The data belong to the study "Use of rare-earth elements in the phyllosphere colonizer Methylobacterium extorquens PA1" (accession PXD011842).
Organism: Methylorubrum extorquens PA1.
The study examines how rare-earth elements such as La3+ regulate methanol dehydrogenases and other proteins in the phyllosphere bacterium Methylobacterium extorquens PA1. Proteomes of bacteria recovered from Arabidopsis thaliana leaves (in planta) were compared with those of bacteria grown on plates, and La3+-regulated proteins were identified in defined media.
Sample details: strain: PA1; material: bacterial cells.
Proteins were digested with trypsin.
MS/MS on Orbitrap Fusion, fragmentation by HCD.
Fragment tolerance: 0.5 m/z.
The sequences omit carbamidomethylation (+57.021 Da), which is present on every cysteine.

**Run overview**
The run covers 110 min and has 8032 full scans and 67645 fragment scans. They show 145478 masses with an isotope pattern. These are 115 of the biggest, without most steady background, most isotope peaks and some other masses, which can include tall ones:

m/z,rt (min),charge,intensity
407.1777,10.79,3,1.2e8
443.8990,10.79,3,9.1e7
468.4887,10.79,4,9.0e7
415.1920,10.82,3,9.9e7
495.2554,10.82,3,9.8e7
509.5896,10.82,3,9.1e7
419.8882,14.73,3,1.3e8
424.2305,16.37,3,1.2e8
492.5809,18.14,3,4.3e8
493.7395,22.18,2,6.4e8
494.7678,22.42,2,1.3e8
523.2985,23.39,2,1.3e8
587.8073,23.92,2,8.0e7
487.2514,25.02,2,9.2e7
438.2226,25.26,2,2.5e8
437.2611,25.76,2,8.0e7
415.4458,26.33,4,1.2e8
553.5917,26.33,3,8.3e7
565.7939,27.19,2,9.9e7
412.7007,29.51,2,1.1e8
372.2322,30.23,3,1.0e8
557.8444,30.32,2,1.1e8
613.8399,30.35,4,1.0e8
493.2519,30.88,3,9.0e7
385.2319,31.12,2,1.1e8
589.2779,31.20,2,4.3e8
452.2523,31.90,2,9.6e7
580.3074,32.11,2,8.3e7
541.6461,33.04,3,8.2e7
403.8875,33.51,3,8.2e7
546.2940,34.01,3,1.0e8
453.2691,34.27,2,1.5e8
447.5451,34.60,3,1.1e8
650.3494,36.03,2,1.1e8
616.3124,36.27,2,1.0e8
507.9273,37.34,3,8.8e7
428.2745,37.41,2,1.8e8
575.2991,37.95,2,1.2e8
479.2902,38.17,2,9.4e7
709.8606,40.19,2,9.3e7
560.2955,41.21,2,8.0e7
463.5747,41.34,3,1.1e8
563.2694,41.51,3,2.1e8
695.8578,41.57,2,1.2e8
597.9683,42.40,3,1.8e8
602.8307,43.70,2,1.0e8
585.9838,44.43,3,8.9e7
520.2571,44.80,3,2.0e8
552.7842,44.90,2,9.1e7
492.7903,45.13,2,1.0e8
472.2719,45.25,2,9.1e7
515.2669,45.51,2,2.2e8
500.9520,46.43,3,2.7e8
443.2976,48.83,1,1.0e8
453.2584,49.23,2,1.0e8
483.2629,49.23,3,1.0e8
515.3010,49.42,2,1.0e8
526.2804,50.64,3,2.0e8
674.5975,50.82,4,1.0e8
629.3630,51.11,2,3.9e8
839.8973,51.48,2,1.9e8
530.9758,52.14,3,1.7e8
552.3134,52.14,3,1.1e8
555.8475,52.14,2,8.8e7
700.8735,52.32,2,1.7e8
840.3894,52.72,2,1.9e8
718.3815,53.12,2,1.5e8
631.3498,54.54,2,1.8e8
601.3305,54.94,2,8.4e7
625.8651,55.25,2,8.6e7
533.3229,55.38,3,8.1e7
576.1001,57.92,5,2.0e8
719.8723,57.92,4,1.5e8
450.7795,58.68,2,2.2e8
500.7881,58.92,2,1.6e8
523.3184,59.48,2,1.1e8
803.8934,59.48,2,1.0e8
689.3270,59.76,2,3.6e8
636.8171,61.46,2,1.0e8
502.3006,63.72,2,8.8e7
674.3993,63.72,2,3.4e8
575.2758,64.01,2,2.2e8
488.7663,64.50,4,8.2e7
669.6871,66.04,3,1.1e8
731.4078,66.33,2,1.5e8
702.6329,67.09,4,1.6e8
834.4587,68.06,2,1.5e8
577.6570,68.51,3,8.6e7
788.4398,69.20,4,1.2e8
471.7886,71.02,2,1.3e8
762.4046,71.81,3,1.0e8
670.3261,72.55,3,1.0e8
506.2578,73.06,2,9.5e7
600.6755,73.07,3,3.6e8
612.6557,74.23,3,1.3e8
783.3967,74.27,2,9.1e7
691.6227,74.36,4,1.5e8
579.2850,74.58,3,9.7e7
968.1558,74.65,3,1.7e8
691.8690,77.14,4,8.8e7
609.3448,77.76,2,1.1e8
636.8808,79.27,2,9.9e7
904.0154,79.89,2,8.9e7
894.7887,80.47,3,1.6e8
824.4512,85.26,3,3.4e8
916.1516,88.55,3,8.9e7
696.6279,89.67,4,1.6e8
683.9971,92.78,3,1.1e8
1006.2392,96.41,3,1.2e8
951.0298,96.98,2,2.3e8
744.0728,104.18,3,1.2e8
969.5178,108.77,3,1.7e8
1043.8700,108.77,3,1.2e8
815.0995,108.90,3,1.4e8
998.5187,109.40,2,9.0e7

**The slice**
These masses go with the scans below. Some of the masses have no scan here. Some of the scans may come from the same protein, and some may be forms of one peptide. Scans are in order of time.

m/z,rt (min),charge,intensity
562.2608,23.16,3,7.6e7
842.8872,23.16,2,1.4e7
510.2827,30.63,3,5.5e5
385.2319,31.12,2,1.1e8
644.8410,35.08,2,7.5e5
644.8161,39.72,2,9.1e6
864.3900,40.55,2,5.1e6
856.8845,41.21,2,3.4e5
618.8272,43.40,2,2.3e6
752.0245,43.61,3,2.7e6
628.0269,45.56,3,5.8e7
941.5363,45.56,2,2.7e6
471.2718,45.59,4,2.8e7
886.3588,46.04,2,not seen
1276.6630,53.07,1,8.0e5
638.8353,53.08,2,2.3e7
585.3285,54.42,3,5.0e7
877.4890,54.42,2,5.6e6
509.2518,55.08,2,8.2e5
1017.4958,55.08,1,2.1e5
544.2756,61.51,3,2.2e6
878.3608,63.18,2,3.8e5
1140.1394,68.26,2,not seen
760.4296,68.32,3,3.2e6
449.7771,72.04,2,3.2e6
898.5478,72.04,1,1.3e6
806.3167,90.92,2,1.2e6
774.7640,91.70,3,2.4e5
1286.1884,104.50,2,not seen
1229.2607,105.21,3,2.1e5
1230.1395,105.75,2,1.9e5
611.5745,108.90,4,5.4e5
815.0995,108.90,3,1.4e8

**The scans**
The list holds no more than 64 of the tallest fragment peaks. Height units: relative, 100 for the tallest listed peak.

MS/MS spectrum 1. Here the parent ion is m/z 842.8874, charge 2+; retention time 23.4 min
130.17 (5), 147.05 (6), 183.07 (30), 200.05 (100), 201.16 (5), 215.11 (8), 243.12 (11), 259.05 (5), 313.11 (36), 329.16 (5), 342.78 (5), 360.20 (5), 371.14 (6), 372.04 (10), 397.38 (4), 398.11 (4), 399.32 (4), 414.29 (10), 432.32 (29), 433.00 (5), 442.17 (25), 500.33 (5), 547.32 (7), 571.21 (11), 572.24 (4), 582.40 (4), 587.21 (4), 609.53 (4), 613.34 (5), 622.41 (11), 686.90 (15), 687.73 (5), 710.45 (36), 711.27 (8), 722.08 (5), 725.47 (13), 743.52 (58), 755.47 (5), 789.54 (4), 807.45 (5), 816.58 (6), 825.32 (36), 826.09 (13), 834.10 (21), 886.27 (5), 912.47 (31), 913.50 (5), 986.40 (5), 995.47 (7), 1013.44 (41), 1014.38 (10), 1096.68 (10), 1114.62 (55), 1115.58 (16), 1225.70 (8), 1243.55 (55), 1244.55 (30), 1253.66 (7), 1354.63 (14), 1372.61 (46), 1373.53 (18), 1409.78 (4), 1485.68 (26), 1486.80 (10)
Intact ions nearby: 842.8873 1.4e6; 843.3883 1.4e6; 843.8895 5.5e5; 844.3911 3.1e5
Fragment annotation: 147.05 is y1 +K | 432.32 is y3 +RE | 547.32 is y4 +D | 710.45 is y5 +Y | 825.32 is y6 +D | 912.47 is y7 +S | 1013.44 is y8 +T | 1114.62 is y9 +T | 1243.55 is y10 +E | 622.41 is y10(2+) | 1372.61 is y11 +E | 686.90 is y11(2+) | 1485.68 is y12 +I | 743.52 is y12(2+) | 200.05 is b2 +AQ | 313.11 is b3 +I | 442.17 is b4 +E | 571.21 is b5 +E | 1253.66 is b11 | 1409.78 is b12 +R | 130.17 is y1-NH3 | 259.05 is y2-NH3 | 995.47 is y8-H2O | 613.34 is y10-H2O(2+) | 1354.63 is y11-H2O | 183.07 is b2-NH3 | 755.47 is b7-H2O | 414.29 is a4 or y3-H2O | 834.10 is prec-H2O(2+) | 572.24 is b5 iso1 | 711.27 is y5 iso1 | 913.50 is y7 iso1 | 1014.38 is y8 iso1 | 1115.58 is y9 iso1 | 1244.55 is y10 iso1 | 1373.53 is y11 iso1 | 1486.80 is y12 iso1
Candidate: AQIEETTSDYDREK [0.99]
From: Chaperonin GroEL (groEL, A0A1S1NYT7, Methylorubrum extorquens)

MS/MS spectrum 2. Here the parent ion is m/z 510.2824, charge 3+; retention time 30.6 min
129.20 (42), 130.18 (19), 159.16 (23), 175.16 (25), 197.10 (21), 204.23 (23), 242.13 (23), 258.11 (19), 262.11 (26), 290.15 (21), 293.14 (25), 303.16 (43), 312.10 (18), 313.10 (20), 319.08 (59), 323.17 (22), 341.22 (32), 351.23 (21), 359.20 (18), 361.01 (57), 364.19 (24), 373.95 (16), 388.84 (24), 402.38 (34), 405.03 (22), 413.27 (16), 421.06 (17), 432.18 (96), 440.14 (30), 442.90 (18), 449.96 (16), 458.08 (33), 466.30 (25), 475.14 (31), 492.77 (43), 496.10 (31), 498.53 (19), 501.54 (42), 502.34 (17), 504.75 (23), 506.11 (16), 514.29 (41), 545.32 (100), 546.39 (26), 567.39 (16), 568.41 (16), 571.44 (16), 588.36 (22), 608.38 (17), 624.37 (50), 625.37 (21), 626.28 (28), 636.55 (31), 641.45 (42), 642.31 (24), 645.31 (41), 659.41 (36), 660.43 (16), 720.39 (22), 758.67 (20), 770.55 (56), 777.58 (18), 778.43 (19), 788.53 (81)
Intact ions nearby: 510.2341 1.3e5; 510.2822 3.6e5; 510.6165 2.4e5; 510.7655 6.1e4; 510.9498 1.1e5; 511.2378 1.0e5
Fragment annotation: 204.23 is y2 +GK | 303.16 is y3 +V | 402.38 is y4 +V | 659.41 is y7 +GSI | 788.53 is y8 +E | 242.13 is b2 +QI | 313.10 is b3 +A | 514.29 is b5 +SN | 129.20 is y1-H2O | 567.39 is b6-H2O | 624.37 is b7-H2O | 625.37 is b7-H2O iso1 | 660.43 is y7 iso1
Candidate: QIASNAGVEGSIVVGK [0.99]
From: Chaperonin GroEL (groEL, A0A1S1NYT7, Methylorubrum extorquens)

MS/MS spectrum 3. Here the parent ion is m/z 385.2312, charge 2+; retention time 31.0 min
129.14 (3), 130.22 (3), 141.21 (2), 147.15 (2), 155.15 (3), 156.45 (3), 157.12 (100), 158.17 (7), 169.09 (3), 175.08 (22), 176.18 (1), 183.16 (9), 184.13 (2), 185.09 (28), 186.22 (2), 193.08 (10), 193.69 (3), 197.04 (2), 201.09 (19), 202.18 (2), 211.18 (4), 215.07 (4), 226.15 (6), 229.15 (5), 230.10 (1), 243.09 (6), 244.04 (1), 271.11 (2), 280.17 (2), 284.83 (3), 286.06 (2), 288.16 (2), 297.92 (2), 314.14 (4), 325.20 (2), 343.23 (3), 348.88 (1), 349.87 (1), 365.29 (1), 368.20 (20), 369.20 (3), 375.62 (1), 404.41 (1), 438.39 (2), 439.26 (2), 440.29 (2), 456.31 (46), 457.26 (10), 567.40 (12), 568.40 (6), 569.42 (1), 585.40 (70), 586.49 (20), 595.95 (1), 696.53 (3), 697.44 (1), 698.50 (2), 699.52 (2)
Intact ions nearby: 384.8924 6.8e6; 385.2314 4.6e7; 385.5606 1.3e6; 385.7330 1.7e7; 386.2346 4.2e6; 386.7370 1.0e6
Fragment annotation: 175.08 is y1 +R | 456.31 is y4 +API | 585.40 is y5 +E | 698.50 is y6 +L | 185.09 is b2 +AL | 314.14 is b3 +E | 368.20 is y3-NH3 | 439.26 is y4-NH3 | 157.12 is a2 | 567.40 is y5-H2O or a6 | 369.20 is y3-NH3 iso1 | 457.26 is y4 iso1 | 586.49 is y5 iso1
Candidate: ALEAPIR [0.80]; other [0.20]
From: Chaperonin GroEL (groEL, A0A1S1NYT7, Methylorubrum extorquens), if the peptide is right

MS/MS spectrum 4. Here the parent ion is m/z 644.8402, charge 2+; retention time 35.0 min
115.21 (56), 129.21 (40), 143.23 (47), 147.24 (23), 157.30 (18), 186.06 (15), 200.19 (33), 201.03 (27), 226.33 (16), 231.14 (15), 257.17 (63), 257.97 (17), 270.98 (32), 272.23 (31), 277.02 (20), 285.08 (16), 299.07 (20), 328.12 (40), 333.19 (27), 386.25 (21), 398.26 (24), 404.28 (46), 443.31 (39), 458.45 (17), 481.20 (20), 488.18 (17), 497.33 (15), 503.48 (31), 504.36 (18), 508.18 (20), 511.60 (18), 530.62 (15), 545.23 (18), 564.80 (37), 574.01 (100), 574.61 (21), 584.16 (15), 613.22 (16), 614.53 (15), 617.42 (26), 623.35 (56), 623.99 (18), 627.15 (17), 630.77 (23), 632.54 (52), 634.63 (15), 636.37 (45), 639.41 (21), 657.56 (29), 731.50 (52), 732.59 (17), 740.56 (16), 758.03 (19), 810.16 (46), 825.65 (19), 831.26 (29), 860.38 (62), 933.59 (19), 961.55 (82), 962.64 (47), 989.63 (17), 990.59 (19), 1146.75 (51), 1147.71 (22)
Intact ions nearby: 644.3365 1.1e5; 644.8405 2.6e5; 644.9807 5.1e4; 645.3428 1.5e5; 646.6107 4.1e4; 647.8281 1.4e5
Fragment annotation: 147.24 is y1 +K | 404.28 is y3 +KE | 503.48 is y4 +V | 632.54 is y5 +E | 731.50 is y6 +V | 860.38 is y7 +E | 961.55 is y8 +T | 1146.75 is y11 +GGA | 574.01 is y11(2+) | 143.23 is b1 +(+43.01)-V | 200.19 is b2 +G | 257.17 is b3 +G | 328.12 is b4 +A | 657.56 is b7 +TEV | 129.21 is y1-H2O | 386.25 is y3-H2O | 639.41 is b7-H2O | 115.21 is a1 | 732.59 is y6 iso1 | 962.64 is y8 iso1 | 1147.71 is y11 iso1
Candidate: (+43.01)-VGGATEVEVKEK [0.90]
From: Chaperonin GroEL (groEL, A0A1S1NYT7, Methylorubrum extorquens)

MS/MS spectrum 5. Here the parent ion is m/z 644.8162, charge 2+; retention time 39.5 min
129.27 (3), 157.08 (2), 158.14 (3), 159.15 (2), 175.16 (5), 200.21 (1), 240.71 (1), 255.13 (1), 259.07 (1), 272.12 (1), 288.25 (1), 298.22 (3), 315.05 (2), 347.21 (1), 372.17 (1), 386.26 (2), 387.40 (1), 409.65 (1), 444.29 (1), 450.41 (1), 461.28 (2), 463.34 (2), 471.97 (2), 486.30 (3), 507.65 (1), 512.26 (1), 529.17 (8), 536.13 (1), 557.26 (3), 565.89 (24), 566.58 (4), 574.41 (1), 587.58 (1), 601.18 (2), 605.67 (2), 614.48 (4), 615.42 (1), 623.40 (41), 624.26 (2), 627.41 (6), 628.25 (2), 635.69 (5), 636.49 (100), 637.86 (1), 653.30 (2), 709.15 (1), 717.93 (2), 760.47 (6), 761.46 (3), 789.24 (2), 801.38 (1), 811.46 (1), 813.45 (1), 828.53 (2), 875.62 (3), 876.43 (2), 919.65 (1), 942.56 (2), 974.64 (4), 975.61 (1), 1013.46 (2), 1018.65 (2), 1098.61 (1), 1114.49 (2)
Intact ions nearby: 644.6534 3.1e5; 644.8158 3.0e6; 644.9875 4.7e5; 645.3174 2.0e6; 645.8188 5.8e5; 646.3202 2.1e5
Fragment annotation: 175.16 is y1 +R | 760.47 is y7 | 875.62 is y8 +D | 974.64 is y9 +V | 565.89 is y10(2+) +R | 315.05 is b2 +(+43.01)-DR | 529.17 is b4 +VD | 158.14 is y1-NH3 | 298.22 is b2-NH3 | 386.26 is a3 | 761.46 is y7 iso1 | 876.43 is y8 iso1 | 975.61 is y9 iso1
Candidate: (+43.01)-DRVDDALNATR [0.85]; other [0.15]
From: Chaperonin GroEL (groEL, A0A1S1NYT7, Methylorubrum extorquens)

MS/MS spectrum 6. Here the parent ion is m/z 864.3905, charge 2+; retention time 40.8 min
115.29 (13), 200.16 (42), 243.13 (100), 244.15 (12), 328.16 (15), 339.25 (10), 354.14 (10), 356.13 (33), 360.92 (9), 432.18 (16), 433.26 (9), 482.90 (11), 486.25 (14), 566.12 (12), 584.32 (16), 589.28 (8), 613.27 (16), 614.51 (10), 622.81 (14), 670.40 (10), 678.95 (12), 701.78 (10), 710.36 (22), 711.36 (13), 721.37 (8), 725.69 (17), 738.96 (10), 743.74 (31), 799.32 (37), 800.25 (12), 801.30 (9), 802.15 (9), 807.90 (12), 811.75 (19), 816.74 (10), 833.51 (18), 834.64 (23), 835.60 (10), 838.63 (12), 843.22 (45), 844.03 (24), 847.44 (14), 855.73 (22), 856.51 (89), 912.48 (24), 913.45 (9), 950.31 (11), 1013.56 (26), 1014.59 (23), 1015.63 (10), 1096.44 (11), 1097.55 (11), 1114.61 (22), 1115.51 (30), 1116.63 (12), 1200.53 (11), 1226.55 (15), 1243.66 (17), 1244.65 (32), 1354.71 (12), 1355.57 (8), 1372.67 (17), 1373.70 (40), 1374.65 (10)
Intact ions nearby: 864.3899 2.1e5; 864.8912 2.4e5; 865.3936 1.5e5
Against scan 1, the neutral mass is about 43.01 Da heavier. The peaks in common include scan 1's y3, y5, y7, y8, y9, y10, y11 and y12(2+). Shifted by that mass: that scan's b2 to 243.13, b3 to 356.13.
Fragment annotation: 432.18 is y3 +REK | 710.36 is y5 +YD | 912.48 is y7 +SD | 1013.56 is y8 +T | 1114.61 is y9 +T | 1243.66 is y10 +E | 1372.67 is y11 +E | 743.74 is y12(2+) +I | 243.13 is b2 +(+43.01)-AQ | 356.13 is b3 +I | 1097.55 is y9-NH3 | 1226.55 is y10-NH3 | 339.25 is b3-NH3 | 855.73 is prec-H2O(2+) | 913.45 is y7 iso1
Candidate: (+43.01)-AQIEETTSDYDREK [0.75]; other [0.25]
From: Chaperonin GroEL (groEL, A0A1S1NYT7, Methylorubrum extorquens), if the peptide is right

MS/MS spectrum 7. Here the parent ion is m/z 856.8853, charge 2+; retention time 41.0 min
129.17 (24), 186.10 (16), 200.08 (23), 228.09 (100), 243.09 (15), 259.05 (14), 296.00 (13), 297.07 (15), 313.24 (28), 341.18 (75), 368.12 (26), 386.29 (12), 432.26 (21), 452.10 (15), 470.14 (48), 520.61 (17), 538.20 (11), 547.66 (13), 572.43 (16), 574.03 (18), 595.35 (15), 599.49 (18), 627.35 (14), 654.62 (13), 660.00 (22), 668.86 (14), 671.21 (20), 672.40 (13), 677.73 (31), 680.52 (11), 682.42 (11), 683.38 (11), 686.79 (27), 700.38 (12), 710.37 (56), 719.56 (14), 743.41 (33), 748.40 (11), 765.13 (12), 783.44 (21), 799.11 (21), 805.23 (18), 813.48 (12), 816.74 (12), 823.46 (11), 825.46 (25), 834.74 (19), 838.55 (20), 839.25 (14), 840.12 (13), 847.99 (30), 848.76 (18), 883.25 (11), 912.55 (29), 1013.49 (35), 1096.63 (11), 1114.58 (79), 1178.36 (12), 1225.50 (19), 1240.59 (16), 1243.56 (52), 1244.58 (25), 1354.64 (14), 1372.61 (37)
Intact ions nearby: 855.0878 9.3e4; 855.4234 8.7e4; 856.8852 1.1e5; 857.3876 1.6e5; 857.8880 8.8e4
Against scan 1, the neutral mass is about 28.00 Da heavier. Recurring here: that scan's y6, y7, y8, y9, y10, y11, y11(2+) and y12(2+). Shifted by that mass: scan 1's b2 to 228.09, b3 to 341.18, b4 to 470.14.
Fragment annotation: 432.26 is y3 +REK | 710.37 is y5 +YD | 825.46 is y6 +D | 912.55 is y7 +S | 1013.49 is y8 +T | 1114.58 is y9 +T | 1243.56 is y10 +E | 1372.61 is y11 +E | 686.79 is y11(2+) | 743.41 is y12(2+) +I | 228.09 is b2 +(+27.99)-AQ | 341.18 is b3 +I | 470.14 is b4 +E | 700.38 is b6 +ET | 129.17 is y1-H2O | 1225.50 is y10-H2O | 1354.64 is y11-H2O | 683.38 is b6-NH3 | 783.44 is b7-H2O | 200.08 is a2 | 313.24 is a3 | 847.99 is prec-H2O(2+) | 1244.58 is y10 iso1
Candidate: (+27.99)-AQIEETTSDYDREK [0.90]
From: Chaperonin GroEL (groEL, A0A1S1NYT7, Methylorubrum extorquens)

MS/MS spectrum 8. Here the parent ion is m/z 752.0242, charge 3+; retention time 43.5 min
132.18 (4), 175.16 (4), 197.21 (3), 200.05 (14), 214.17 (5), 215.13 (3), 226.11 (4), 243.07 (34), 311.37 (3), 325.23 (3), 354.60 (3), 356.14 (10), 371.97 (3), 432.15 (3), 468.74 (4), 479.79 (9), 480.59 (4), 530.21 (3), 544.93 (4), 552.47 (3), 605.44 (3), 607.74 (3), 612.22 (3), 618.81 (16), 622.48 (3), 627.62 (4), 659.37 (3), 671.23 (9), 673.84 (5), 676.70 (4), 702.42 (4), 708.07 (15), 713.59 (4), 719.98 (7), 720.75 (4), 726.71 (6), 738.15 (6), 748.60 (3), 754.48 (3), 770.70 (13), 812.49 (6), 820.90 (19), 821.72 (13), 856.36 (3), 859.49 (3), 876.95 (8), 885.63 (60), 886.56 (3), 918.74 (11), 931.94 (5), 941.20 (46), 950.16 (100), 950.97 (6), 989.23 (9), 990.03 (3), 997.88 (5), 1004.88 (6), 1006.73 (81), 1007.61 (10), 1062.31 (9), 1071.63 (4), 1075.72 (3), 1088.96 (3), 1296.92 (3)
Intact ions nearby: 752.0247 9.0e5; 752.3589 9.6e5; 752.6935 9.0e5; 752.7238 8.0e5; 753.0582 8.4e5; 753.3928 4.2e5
Fragment annotation: 175.16 is y1 +R | 432.15 is y3 +QE | 479.79 is y7(2+) | 618.81 is y9(2+) +YD | 719.98 is y11(2+) +SD | 770.70 is y12(2+) +T | 820.90 is y13(2+) +T | 885.63 is y14(2+) +E | 950.16 is y15(2+) +E | 1006.73 is y16(2+) +I | 243.07 is b2 +(+43.01)-AQ | 356.14 is b3 +I | 941.20 is y15-H2O(2+) | 1062.31 is y17-NH3(2+) | 708.07 is y17-H2O(3+) | 226.11 is b2-NH3
Candidate: (+43.01)-AQIEETTSDYDREKLQER [0.75]; other [0.25]
From: Chaperonin GroEL (groEL, A0A1S1NYT7, Methylorubrum extorquens), if the peptide is right

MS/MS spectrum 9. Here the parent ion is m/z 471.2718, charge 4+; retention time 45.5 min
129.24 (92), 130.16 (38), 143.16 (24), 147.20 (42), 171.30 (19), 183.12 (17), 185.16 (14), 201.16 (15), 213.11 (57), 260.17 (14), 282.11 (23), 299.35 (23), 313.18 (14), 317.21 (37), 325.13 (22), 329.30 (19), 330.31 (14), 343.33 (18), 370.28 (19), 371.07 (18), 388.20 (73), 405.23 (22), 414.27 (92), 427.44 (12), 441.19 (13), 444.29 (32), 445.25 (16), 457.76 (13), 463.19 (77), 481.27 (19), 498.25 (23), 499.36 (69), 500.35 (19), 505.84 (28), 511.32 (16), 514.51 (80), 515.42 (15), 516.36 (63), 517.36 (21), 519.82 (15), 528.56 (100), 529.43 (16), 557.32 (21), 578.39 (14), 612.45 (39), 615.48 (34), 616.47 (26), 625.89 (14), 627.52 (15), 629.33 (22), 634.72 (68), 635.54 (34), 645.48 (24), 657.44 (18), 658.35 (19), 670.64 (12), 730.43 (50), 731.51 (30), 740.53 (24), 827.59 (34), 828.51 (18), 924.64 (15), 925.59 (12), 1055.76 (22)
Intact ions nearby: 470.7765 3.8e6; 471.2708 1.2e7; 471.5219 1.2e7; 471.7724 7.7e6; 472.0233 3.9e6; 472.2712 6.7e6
Fragment annotation: 147.20 is y1 +K | 260.17 is y2 +I | 317.21 is y3 +G | 388.20 is y4 +A | 516.36 is y5 +Q | 615.48 is y6 +V | 730.43 is y7 +D | 370.28 is b4 | 499.36 is b5 +E | 612.45 is b6 +L | 740.53 is b7 +K | 634.72 is b12(2+) | 129.24 is y1-H2O | 481.27 is b5-H2O | 299.35 is b3 or y3-H2O | 414.27 is y8(2+) or b8(2+) | 528.56 is b10(2+) or y10(2+) | 827.59 is b8 or y8 | 1055.76 is b10 or y10 | 500.35 is b5 iso1 | 517.36 is y5 iso1 | 731.51 is y7 iso1
Candidate: KAVAELKSDIPDVQAGIK [0.99]
From: Chaperonin GroEL (groEL, A0A1S1NYT7, Methylorubrum extorquens)

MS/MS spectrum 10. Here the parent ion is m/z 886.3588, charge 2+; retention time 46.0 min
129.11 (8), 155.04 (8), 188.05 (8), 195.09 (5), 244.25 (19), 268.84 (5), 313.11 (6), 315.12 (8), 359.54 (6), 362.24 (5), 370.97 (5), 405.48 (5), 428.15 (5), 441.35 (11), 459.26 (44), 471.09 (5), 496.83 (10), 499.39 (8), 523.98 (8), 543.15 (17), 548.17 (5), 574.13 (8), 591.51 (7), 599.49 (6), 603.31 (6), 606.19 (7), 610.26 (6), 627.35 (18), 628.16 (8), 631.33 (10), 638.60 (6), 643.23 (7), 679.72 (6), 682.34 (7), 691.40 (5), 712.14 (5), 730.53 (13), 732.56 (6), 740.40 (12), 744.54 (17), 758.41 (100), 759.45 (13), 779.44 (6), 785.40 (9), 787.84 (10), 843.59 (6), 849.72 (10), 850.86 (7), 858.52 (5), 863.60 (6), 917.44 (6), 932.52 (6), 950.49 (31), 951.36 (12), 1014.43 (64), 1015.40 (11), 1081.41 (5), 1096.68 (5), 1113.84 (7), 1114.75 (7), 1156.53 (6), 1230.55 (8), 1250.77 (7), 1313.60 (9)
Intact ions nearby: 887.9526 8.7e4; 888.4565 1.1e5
Fragment annotation: 428.15 is y3 +M(+15.99)DF | 917.44 is y10 | 1014.43 is y11 +P | 1313.60 is y14 +PAM | 244.25 is b2 +KD | 459.26 is b5 +SGA | 627.35 is b7 +PA | 758.41 is b8 +M | 1230.55 is b14 | 785.40 is y8-H2O | 313.11 is b3-H2O | 441.35 is b5-H2O | 610.26 is b7-NH3 | 740.40 is b8-H2O | 599.49 is a7 | 730.53 is a8 | 628.16 is b7 iso1 | 759.45 is b8 iso1 | 1015.40 is y11 iso1
Candidate: KDSGAPAMPGGGGM(+15.99)GGM(+15.99)DF [0.90]
From: Chaperonin GroEL (groEL, A0A1S1NYT7, Methylorubrum extorquens)

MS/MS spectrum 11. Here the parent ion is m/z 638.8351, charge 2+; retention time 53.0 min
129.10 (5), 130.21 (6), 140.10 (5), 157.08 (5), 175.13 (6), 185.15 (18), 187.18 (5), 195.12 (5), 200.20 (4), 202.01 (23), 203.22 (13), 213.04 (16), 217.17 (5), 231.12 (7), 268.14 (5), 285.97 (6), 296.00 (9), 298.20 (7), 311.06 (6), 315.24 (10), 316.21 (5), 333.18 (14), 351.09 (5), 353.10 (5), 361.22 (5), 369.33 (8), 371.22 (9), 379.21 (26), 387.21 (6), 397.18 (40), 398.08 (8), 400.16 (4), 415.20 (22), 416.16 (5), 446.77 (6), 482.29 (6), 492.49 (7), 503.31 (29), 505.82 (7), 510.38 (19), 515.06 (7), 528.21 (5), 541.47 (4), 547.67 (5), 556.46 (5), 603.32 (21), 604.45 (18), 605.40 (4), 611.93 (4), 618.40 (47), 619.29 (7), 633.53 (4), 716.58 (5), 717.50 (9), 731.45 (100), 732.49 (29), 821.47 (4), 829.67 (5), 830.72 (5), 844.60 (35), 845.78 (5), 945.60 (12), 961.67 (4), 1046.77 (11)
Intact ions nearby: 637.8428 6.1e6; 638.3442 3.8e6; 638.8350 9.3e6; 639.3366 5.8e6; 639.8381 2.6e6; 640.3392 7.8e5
Fragment annotation: 333.18 is y3 +GEK | 503.31 is y5 +GL | 618.40 is y6 +D | 731.45 is y7 +I | 844.60 is y8 +I | 945.60 is y9 +T | 1046.77 is y10 +T | 231.12 is b2 +ET | 129.10 is y1-H2O | 130.21 is y1-NH3 | 315.24 is y3-H2O | 213.04 is b2-H2O | 415.20 is b4-H2O | 416.16 is b4-H2O iso1 | 619.29 is y6 iso1 | 732.49 is y7 iso1 | 845.78 is y8 iso1
Candidate: ETTTIIDGLGEK [0.99]
From: Chaperonin GroEL (groEL, A0A1S1NYT7, Methylorubrum extorquens)

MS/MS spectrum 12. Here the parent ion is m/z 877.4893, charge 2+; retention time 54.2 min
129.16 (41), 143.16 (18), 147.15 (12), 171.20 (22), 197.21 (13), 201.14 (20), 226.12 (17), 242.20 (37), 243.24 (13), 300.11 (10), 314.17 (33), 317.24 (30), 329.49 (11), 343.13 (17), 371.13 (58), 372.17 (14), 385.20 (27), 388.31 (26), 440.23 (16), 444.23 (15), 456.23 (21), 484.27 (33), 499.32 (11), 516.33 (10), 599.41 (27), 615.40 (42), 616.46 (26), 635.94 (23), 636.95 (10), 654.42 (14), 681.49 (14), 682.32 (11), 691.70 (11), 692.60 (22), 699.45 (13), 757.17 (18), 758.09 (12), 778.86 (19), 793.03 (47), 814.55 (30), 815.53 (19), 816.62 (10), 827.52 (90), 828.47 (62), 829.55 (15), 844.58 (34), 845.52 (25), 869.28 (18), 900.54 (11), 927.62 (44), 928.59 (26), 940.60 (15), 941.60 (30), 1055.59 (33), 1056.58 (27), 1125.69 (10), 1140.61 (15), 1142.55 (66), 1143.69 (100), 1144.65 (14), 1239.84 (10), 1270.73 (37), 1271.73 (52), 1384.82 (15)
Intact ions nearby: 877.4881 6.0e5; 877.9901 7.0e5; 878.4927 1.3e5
Relative to scan 9, this peptide measures about 128.09 Da lighter. Shared peaks include that scan's y1, y3, y4, y5 and y6. Shifted by that mass: that scan's b4 to 242.20 (b3 here), b5 to 371.13 (b4 here), b6 to 484.27 (b5 here).
Fragment annotation: 147.15 is y1 +K | 317.24 is y3 +GI | 388.31 is y4 +A | 516.33 is y5 +Q | 615.40 is y6 +V | 827.52 is y8 +PD | 940.60 is y9 +I | 1055.59 is y10 +D | 1142.55 is y11 +S | 1270.73 is y12 +K | 635.94 is y12(2+) | 692.60 is y13(2+) +L | 757.17 is y14(2+) +E | 171.20 is b2 +AV | 242.20 is b3 +A | 371.13 is b4 +E | 484.27 is b5 +L | 699.45 is b7 +KS | 814.55 is b8 +D | 927.62 is b9 +I | 129.16 is y1-H2O | 499.32 is y5-NH3 | 681.49 is b7-H2O | 143.16 is a2 | 343.13 is a4 | 456.23 is a5 | 372.17 is b4 iso1 | 815.53 is b8 iso1 | 828.47 is y8 iso1 | 928.59 is b9 iso1 | 1056.58 is y10 iso1
Candidate: AVAELKSDIPDVQAGIK [0.99]
From: Chaperonin GroEL (groEL, A0A1S1NYT7, Methylorubrum extorquens)

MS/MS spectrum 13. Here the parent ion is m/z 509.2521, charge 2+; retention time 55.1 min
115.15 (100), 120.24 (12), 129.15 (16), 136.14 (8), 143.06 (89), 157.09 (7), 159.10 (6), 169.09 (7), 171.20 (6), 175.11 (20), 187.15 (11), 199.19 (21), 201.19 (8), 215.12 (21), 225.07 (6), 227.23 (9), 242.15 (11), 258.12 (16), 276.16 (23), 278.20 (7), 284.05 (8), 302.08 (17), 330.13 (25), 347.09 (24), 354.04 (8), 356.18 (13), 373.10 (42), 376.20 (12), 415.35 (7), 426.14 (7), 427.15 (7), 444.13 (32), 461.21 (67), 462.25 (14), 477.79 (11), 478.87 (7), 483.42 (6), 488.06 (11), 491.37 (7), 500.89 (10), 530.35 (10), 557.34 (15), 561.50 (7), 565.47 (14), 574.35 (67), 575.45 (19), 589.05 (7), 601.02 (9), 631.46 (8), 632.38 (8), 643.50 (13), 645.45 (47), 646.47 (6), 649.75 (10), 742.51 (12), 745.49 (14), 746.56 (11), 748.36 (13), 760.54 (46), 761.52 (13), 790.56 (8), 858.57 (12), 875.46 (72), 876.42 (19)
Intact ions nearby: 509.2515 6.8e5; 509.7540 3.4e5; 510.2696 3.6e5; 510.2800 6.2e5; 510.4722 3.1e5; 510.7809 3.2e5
Compared with scan 5, the neutral mass is about 271.13 Da lighter. Shared peaks include that scan's y1, y7 and y8. Shifted by that mass: that scan's b4 to 258.12 (b2 here).
Fragment annotation: 175.11 is y1 +R | 276.16 is y2 +T | 347.09 is y3 +A | 461.21 is y4 +N | 574.35 is y5 +L | 645.45 is y6 +A | 760.54 is y7 +D | 875.46 is y8 +D | 143.06 is b1 +(+43.01)-V | 258.12 is b2 +D | 373.10 is b3 +D | 444.13 is b4 +A | 157.09 is y1-H2O | 330.13 is y3-NH3 | 426.14 is b4-H2O | 115.15 is a1 | 557.34 is b5 or y5-NH3 | 462.25 is y4 iso1 | 575.45 is y5 iso1 | 646.47 is y6 iso1 | 761.52 is y7 iso1 | 876.42 is y8 iso1
Candidate: (+43.01)-VDDALNATR [0.85]; other [0.15]
From: Chaperonin GroEL (groEL, A0A1S1NYT7, Methylorubrum extorquens)

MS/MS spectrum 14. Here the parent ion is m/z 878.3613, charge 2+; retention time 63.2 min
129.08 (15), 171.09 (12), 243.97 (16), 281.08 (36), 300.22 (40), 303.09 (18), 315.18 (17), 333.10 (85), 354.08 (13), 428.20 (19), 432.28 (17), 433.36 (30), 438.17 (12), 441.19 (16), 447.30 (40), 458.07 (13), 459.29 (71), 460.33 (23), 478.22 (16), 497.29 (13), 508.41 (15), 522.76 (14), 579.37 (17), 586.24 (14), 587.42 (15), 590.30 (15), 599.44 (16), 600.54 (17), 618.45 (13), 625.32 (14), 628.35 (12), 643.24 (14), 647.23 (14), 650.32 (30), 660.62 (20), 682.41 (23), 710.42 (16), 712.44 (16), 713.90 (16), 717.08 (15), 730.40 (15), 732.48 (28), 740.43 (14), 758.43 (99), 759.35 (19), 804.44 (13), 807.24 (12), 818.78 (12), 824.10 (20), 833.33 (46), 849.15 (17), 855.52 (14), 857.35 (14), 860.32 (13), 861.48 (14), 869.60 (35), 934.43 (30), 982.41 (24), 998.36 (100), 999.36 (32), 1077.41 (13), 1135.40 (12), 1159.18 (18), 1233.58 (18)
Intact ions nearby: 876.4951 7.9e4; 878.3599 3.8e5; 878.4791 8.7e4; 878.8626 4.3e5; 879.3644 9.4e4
Against scan 10, the neutral mass is about 15.99 Da lighter. Shared peaks include scan 10's b2, b5 and b8. Shifted by that mass: scan 10's y11 to 998.36.
Fragment annotation: 281.08 is y2 +DF | 998.36 is y11 | 243.97 is b2 +KD | 459.29 is b5 +SGA | 758.43 is b8 +PAM | 855.52 is b9 +P | 441.19 is b5-H2O | 740.43 is b8-H2O | 303.09 is a3 | 599.44 is a7 | 730.40 is y7 or a8 | 869.60 is prec-H2O(2+) | 460.33 is b5 iso1 | 759.35 is b8 iso1 | 999.36 is y11 iso1
Candidate: KDSGAPAMPGGGGM(+15.99)GGMDF [0.60]; KDSGAPAMPGGGGMGGM(+15.99)DF [0.25]
Localization is not certain.
From: Chaperonin GroEL (groEL, A0A1S1NYT7, Methylorubrum extorquens)

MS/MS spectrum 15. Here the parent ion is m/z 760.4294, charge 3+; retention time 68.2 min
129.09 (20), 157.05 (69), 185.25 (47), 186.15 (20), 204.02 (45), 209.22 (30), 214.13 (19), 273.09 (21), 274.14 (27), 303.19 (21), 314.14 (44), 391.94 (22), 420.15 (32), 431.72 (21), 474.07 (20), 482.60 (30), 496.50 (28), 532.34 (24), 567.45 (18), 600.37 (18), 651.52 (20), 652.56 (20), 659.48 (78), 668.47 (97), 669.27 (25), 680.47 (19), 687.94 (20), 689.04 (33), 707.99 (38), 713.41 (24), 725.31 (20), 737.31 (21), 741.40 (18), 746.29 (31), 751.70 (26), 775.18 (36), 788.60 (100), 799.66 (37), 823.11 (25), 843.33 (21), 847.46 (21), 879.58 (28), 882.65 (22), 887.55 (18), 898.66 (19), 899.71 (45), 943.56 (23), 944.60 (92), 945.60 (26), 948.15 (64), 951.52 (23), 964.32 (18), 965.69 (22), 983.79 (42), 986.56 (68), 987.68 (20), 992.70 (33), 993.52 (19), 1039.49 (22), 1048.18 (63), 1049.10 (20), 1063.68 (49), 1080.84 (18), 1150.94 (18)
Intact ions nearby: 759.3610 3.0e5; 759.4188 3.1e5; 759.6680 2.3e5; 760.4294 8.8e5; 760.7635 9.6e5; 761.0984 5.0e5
Relative to scan 2, this peptide measures about 750.44 Da heavier. Shared peaks include scan 2's y2, y3, y7 and y8. Moved by the same mass: scan 2's b2 to 992.70 (b9 here), b3 to 1063.68 (b10 here).
Fragment annotation: 204.02 is y2 +GK | 303.19 is y3 +V | 659.48 is y7 | 788.60 is y8 +E | 887.55 is y9 +V | 944.60 is y10 +G | 843.33 is y17(2+) | 899.71 is y18(2+) +I | 948.15 is y19(2+) +P | 983.79 is y20(2+) +A | 1048.18 is y21(2+) +E | 185.25 is b2 +AL | 314.14 is b3 +E | 879.58 is b8 | 992.70 is b9 +I | 1063.68 is b10 +A | 532.34 is b10(2+) | 668.47 is b13(2+) +SNA | 746.29 is b15(2+) +GV | 687.94 is b14-H2O(2+) | 945.60 is y10 iso1 | 993.52 is b9 iso1
Candidate: ALEAPIRQIASNAGVEGSIVVGK [0.99]
From: Chaperonin GroEL (groEL, A0A1S1NYT7, Methylorubrum extorquens)

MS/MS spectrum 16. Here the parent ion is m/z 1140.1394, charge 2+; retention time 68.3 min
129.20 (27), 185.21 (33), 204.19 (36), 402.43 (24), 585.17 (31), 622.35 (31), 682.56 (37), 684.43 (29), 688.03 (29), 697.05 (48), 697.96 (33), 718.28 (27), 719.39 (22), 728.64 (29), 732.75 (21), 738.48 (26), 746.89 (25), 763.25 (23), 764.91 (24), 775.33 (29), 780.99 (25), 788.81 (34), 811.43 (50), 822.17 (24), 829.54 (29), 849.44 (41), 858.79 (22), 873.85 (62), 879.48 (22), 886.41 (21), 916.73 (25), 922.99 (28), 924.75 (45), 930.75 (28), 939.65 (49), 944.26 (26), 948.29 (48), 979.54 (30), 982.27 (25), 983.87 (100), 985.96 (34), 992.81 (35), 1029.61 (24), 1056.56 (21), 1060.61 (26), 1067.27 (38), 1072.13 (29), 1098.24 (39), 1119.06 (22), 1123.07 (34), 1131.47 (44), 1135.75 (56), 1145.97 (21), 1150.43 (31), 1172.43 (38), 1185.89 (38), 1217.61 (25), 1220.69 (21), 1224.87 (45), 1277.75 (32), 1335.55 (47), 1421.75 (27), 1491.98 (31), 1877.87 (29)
Same neutral mass as scan 15, at another charge and at about the same time. The peaks in common include scan 15's b2, b8, b9, y2, y8, y19(2+) and y20(2+).
Fragment annotation: 204.19 is y2 +GK | 402.43 is y4 +VV | 788.81 is y8 | 764.91 is y16(2+) | 948.29 is y19(2+) +PIR | 983.87 is y20(2+) +A | 185.21 is b2 +AL | 879.48 is b8 | 992.81 is b9 +I | 697.05 is b14(2+) | 1491.98 is b15 +V | 1067.27 is b22(2+) | 129.20 is y1-H2O | 1131.47 is prec-H2O(2+)
Candidate: ALEAPIRQIASNAGVEGSIVVGK [0.99]
From: Chaperonin GroEL (groEL, A0A1S1NYT7, Methylorubrum extorquens)

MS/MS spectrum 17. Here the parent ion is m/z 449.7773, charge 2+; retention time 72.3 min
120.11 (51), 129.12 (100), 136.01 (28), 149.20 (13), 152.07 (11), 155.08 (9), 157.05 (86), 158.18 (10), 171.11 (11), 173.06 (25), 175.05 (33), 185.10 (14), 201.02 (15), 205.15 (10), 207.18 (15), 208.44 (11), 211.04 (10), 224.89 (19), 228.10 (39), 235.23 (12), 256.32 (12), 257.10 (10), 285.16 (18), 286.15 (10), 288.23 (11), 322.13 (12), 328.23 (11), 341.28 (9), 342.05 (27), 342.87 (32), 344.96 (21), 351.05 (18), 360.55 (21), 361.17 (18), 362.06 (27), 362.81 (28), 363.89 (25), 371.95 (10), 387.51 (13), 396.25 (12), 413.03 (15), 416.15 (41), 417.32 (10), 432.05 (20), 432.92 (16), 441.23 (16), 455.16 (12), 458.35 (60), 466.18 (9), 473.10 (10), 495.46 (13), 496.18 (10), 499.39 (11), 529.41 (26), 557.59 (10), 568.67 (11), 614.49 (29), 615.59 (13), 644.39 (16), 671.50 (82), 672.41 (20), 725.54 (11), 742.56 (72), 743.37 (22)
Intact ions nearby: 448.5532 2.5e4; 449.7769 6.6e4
Fragment annotation: 175.05 is y1 +R | 288.23 is y2 +I | 458.35 is y4 +AV | 614.49 is y6 +GV | 671.50 is y7 +G | 742.56 is y8 +A | 371.95 is y8(2+) | 157.05 is b1 +(+43.01)-L | 228.10 is b2 +A | 285.16 is b3 +G | 342.05 is b4 +G | 129.12 is a1 | 615.59 is y6 iso1 | 672.41 is y7 iso1 | 743.37 is y8 iso1
Candidate: (+43.01)-LAGGVAVIR [0.90]
From: Chaperonin GroEL (groEL, A0A1S1NYT7, Methylorubrum extorquens)

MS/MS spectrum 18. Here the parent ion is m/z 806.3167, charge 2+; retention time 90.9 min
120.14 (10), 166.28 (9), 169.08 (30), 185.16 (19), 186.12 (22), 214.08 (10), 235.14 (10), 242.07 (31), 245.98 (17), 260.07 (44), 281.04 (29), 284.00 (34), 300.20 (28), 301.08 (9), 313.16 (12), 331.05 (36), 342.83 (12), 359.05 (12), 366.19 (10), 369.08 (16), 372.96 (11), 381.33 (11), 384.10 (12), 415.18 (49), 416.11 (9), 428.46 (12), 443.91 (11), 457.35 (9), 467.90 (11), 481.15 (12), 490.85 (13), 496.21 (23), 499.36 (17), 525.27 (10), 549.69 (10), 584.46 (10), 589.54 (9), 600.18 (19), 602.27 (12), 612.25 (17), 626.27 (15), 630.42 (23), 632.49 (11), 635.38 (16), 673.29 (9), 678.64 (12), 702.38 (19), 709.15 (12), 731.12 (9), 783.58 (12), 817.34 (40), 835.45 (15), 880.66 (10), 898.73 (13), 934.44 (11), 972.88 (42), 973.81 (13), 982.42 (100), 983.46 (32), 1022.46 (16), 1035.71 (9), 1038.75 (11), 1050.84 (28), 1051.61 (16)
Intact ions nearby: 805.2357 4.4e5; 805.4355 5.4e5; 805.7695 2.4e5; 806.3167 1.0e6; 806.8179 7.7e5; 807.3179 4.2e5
Fragment annotation: 166.28 is y1 +F | 281.04 is y2 +D | 982.42 is y11 | 260.07 is b3 +DSG | 331.05 is b4 +A | 499.36 is b6 +PA | 630.42 is b7 +M | 185.16 is b2-H2O | 242.07 is b3-H2O | 313.16 is b4-H2O | 481.15 is b6-H2O | 612.25 is b7-H2O | 602.27 is a7 | 120.14 is imm(F) | 983.46 is y11 iso1
Candidate: DSGAPAMPGGGGMGGMDF [0.90]
From: Chaperonin GroEL (groEL, A0A1S1NYT7, Methylorubrum extorquens)

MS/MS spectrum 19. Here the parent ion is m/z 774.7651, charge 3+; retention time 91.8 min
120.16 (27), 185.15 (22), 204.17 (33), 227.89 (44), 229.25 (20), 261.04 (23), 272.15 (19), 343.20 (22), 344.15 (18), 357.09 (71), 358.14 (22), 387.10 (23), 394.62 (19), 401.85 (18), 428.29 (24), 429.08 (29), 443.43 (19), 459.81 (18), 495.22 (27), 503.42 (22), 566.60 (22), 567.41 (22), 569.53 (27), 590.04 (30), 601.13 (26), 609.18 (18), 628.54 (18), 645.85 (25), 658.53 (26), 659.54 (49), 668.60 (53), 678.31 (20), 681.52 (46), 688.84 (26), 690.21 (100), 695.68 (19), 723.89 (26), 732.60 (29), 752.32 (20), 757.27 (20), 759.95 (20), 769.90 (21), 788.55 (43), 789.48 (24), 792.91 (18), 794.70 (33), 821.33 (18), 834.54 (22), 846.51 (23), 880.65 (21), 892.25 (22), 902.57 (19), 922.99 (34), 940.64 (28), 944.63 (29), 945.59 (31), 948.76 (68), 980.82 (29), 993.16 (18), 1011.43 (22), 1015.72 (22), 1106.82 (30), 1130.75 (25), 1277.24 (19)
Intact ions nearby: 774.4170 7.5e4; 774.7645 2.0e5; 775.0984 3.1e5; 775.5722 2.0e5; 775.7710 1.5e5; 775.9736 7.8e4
Against scan 15, this peptide measures about 43.01 Da heavier. The peaks in common include that scan's y2, y7, y8 and y10. Moved by the same mass, divided by the ion's charge: that scan's b3 to 357.09, b10 to 1106.82, b13(2+) to 690.21.
Fragment annotation: 204.17 is y2 +GK | 659.54 is y7 | 788.55 is y8 +E | 944.63 is y10 +GV | 1015.72 is y11 +A | 609.18 is y13(2+) +SN | 357.09 is b3 +(+43.01)-ALE | 428.29 is b4 +A | 794.70 is b7 +PIR | 1106.82 is b10 +QIA | 690.21 is b13(2+) +SNA | 358.14 is b3 iso1 | 789.48 is y8 iso1
Candidate: (+43.01)-ALEAPIRQIASNAGVEGSIVVGK [0.85]; other [0.15]
From: Chaperonin GroEL (groEL, A0A1S1NYT7, Methylorubrum extorquens)

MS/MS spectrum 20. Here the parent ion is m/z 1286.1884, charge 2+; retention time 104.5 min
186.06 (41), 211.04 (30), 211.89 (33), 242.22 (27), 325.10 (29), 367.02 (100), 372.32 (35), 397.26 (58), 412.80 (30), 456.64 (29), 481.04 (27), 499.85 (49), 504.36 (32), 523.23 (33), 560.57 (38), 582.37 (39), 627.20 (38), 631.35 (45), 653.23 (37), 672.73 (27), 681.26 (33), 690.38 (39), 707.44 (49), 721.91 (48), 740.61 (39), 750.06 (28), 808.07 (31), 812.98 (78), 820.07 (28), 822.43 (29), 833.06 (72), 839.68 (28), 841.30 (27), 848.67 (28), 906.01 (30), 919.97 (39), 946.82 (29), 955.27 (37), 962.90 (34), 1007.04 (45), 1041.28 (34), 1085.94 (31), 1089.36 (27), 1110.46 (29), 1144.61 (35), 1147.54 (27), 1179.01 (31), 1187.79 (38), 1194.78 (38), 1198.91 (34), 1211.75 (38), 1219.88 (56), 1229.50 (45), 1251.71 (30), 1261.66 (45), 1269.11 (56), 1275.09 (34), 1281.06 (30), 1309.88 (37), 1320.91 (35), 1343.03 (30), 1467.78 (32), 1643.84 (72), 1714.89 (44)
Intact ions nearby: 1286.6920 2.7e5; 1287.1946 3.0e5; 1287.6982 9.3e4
Fragment annotation: 372.32 is y3 +PKK | 1261.66 is y12 | 1643.84 is y16 | 822.43 is y16(2+) | 1714.89 is y17 +A | 1211.75 is b13 | 841.30 is y8-H2O | 397.26 is b4-NH3 | 582.37 is b6-H2O | 653.23 is b7-H2O
Candidate: TALQDAASVAGLLVTTEAMVADAPKK [0.60]; other [0.40]
From: Chaperonin GroEL (groEL, A0A1S1NYT7, Methylorubrum extorquens), if the peptide is right

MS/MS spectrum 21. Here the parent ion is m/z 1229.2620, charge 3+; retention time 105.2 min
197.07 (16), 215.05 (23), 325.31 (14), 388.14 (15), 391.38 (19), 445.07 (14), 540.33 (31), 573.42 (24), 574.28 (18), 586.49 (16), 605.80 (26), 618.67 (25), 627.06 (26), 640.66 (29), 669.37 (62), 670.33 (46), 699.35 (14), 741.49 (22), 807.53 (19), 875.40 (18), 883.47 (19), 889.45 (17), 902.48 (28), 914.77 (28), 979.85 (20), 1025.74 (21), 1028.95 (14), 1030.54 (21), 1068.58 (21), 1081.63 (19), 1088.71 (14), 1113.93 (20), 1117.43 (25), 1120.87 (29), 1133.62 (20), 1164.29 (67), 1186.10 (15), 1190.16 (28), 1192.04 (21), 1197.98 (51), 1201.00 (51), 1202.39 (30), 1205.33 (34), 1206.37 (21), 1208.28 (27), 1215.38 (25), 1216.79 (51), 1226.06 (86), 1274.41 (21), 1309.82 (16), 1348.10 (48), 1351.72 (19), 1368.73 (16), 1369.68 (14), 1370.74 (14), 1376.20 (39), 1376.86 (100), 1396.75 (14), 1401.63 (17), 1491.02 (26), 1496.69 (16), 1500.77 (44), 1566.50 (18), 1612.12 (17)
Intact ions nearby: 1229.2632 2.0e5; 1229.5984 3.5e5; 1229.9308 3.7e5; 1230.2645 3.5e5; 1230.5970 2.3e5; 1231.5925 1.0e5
Fragment annotation: 669.37 is y6 | 883.47 is y8 +VD | 627.06 is y12(2+) | 1496.69 is y14 +MI | 1612.12 is y15 +D | 1117.43 is y20(2+) | 1216.79 is y22(2+) +AQ | 1274.41 is y23(2+) +N(+0.98) | 1348.10 is y24(2+) +F | 1376.20 is y25(2+) +G | 1081.63 is y30(3+) | 215.05 is b2 +IT | 197.07 is b2-H2O | 540.33 is b6-H2O | 1028.95 is b19-H2O(2+)
Candidate: ITDNGGETFGFN(+0.98)AQTEEYVDMIQAGIVDPAKVVR [0.65]; ITDN(+0.98)GGETFGFNAQTEEYVDMIQAGIVDPAKVVR [0.10]; ITDNGGETFGFNAQ(+0.98)TEEYVDMIQAGIVDPAKVVR [0.10]; other [0.15]
Localization is not certain.
From: Chaperonin GroEL (groEL, A0A1S1NYT7, Methylorubrum extorquens)

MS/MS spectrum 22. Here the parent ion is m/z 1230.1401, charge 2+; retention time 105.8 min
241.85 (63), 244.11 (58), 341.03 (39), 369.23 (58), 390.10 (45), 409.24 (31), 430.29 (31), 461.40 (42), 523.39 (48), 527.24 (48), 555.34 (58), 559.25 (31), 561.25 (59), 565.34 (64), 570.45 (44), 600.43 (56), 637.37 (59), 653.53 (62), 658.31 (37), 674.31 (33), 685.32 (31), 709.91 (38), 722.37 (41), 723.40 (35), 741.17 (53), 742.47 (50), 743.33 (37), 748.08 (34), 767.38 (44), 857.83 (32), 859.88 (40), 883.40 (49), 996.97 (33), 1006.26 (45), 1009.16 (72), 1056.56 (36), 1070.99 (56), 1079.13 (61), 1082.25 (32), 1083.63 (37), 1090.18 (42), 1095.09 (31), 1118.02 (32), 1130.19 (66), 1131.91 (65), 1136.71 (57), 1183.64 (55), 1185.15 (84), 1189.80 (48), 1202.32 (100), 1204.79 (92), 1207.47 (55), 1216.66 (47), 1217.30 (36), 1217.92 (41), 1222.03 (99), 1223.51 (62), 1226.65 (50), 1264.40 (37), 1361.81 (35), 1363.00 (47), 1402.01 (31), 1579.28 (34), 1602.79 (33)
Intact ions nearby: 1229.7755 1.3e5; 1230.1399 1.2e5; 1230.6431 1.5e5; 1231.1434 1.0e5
Fragment annotation: 244.11 is y2 +PK | 430.29 is y4 +DA | 1361.81 is y13 | 1602.79 is y16 +AGL | 600.43 is y6 or b6
Candidate: TALQDAASVAGLLVTTEAM(+15.99)VADAPK [0.60]; other [0.40]
From: Chaperonin GroEL (groEL, A0A1S1NYT7, Methylorubrum extorquens), if the peptide is right

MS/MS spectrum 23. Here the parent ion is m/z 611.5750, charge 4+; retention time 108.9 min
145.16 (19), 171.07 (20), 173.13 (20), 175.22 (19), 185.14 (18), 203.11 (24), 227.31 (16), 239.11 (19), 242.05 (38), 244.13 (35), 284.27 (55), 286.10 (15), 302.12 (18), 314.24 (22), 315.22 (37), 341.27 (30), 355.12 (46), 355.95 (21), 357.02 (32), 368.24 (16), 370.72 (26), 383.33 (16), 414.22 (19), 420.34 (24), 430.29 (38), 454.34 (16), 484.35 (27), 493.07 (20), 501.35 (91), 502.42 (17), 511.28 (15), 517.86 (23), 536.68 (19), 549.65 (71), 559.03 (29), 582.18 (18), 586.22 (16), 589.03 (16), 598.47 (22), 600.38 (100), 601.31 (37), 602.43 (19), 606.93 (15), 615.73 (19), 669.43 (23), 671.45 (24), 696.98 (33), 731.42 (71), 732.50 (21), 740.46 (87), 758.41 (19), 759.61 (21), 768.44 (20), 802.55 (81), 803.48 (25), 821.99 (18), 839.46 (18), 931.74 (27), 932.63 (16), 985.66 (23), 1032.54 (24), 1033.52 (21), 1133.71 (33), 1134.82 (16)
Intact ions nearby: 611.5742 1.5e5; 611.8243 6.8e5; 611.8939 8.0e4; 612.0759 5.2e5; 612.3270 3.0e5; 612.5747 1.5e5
Fragment annotation: 244.13 is y2 +PK | 315.22 is y3 +A | 430.29 is y4 +D | 501.35 is y5 +A | 731.42 is y7 +MV | 802.55 is y8 +A | 1032.54 is y10 +TE | 1133.71 is y11 +T | 173.13 is b2 +TA | 286.10 is b3 +L | 414.22 is b4 +Q | 671.45 is b7 +DAA | 758.41 is b8 +S | 985.66 is b11 +VAG | 549.65 is b12(2+) +L | 484.35 is y5-NH3 | 511.28 is b5-H2O | 740.46 is b8-H2O | 839.46 is b9-H2O | 145.16 is a2 | 600.38 is y6 or b6 | 502.42 is y5 iso1 | 732.50 is y7 iso1 | 803.48 is y8 iso1 | 1134.82 is y11 iso1
Candidate: TALQDAASVAGLLVTTEAMVADAPK [0.99]
From: Chaperonin GroEL (groEL, A0A1S1NYT7, Methylorubrum extorquens)

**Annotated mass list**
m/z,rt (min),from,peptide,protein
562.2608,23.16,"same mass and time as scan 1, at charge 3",AQIEETTSDYDREK,groEL
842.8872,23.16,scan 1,AQIEETTSDYDREK,groEL
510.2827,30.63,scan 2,QIASNAGVEGSIVVGK,groEL
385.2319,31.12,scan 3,ALEAPIR (uncertain),"groEL, if the peptide is right"
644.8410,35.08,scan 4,(+43.01)-VGGATEVEVKEK,groEL
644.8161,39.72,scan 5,(+43.01)-DRVDDALNATR,groEL
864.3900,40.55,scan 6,(+43.01)-AQIEETTSDYDREK (uncertain),"groEL, if the peptide is right"
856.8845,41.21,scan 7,(+27.99)-AQIEETTSDYDREK,groEL
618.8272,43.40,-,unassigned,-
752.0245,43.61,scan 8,(+43.01)-AQIEETTSDYDREKLQER (uncertain),"groEL, if the peptide is right"
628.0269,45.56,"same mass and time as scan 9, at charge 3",KAVAELKSDIPDVQAGIK,groEL
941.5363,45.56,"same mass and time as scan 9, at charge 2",KAVAELKSDIPDVQAGIK,groEL
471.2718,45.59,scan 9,KAVAELKSDIPDVQAGIK,groEL
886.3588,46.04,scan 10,KDSGAPAMPGGGGM(+15.99)GGM(+15.99)DF,groEL
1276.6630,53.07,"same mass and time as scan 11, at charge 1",ETTTIIDGLGEK,groEL
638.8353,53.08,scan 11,ETTTIIDGLGEK,groEL
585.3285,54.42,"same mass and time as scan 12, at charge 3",AVAELKSDIPDVQAGIK,groEL
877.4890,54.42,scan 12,AVAELKSDIPDVQAGIK,groEL
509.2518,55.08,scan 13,(+43.01)-VDDALNATR,groEL
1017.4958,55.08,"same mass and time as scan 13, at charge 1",(+43.01)-VDDALNATR,groEL
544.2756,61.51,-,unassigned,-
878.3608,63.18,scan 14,KDSGAPAMPGGGGM(+15.99)GGMDF (site uncertain),groEL
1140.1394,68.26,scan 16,ALEAPIRQIASNAGVEGSIVVGK,groEL
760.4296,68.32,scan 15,ALEAPIRQIASNAGVEGSIVVGK,groEL
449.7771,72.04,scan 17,(+43.01)-LAGGVAVIR,groEL
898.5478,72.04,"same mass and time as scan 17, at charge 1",(+43.01)-LAGGVAVIR,groEL
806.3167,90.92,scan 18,DSGAPAMPGGGGMGGMDF,groEL
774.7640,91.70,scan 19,(+43.01)-ALEAPIRQIASNAGVEGSIVVGK,groEL
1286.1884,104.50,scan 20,TALQDAASVAGLLVTTEAMVADAPKK (uncertain),"groEL, if the peptide is right"
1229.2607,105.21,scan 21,ITDNGGETFGFN(+0.98)AQTEEYVDMIQAGIVDPAKVVR (site uncertain),groEL
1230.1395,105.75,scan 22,TALQDAASVAGLLVTTEAM(+15.99)VADAPK (uncertain),"groEL, if the peptide is right"
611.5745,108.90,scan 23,TALQDAASVAGLLVTTEAMVADAPK,groEL
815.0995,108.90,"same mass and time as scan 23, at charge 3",TALQDAASVAGLLVTTEAMVADAPK,groEL

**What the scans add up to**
- Scans 1, 2, 4, 5, 7, 9, 10, 11, 12, 13, 14, 15, 16, 17, 18, 19, 21 and 23: 14 peptides of Chaperonin GroEL (groEL, A0A1S1NYT7, Methylorubrum extorquens). These scans cover residues 328-339, 351-364, 372-392, 394-404, 424-441 and 446-546 of its 546 residues. Scans 3, 6, 8, 20 and 22 may belong here too.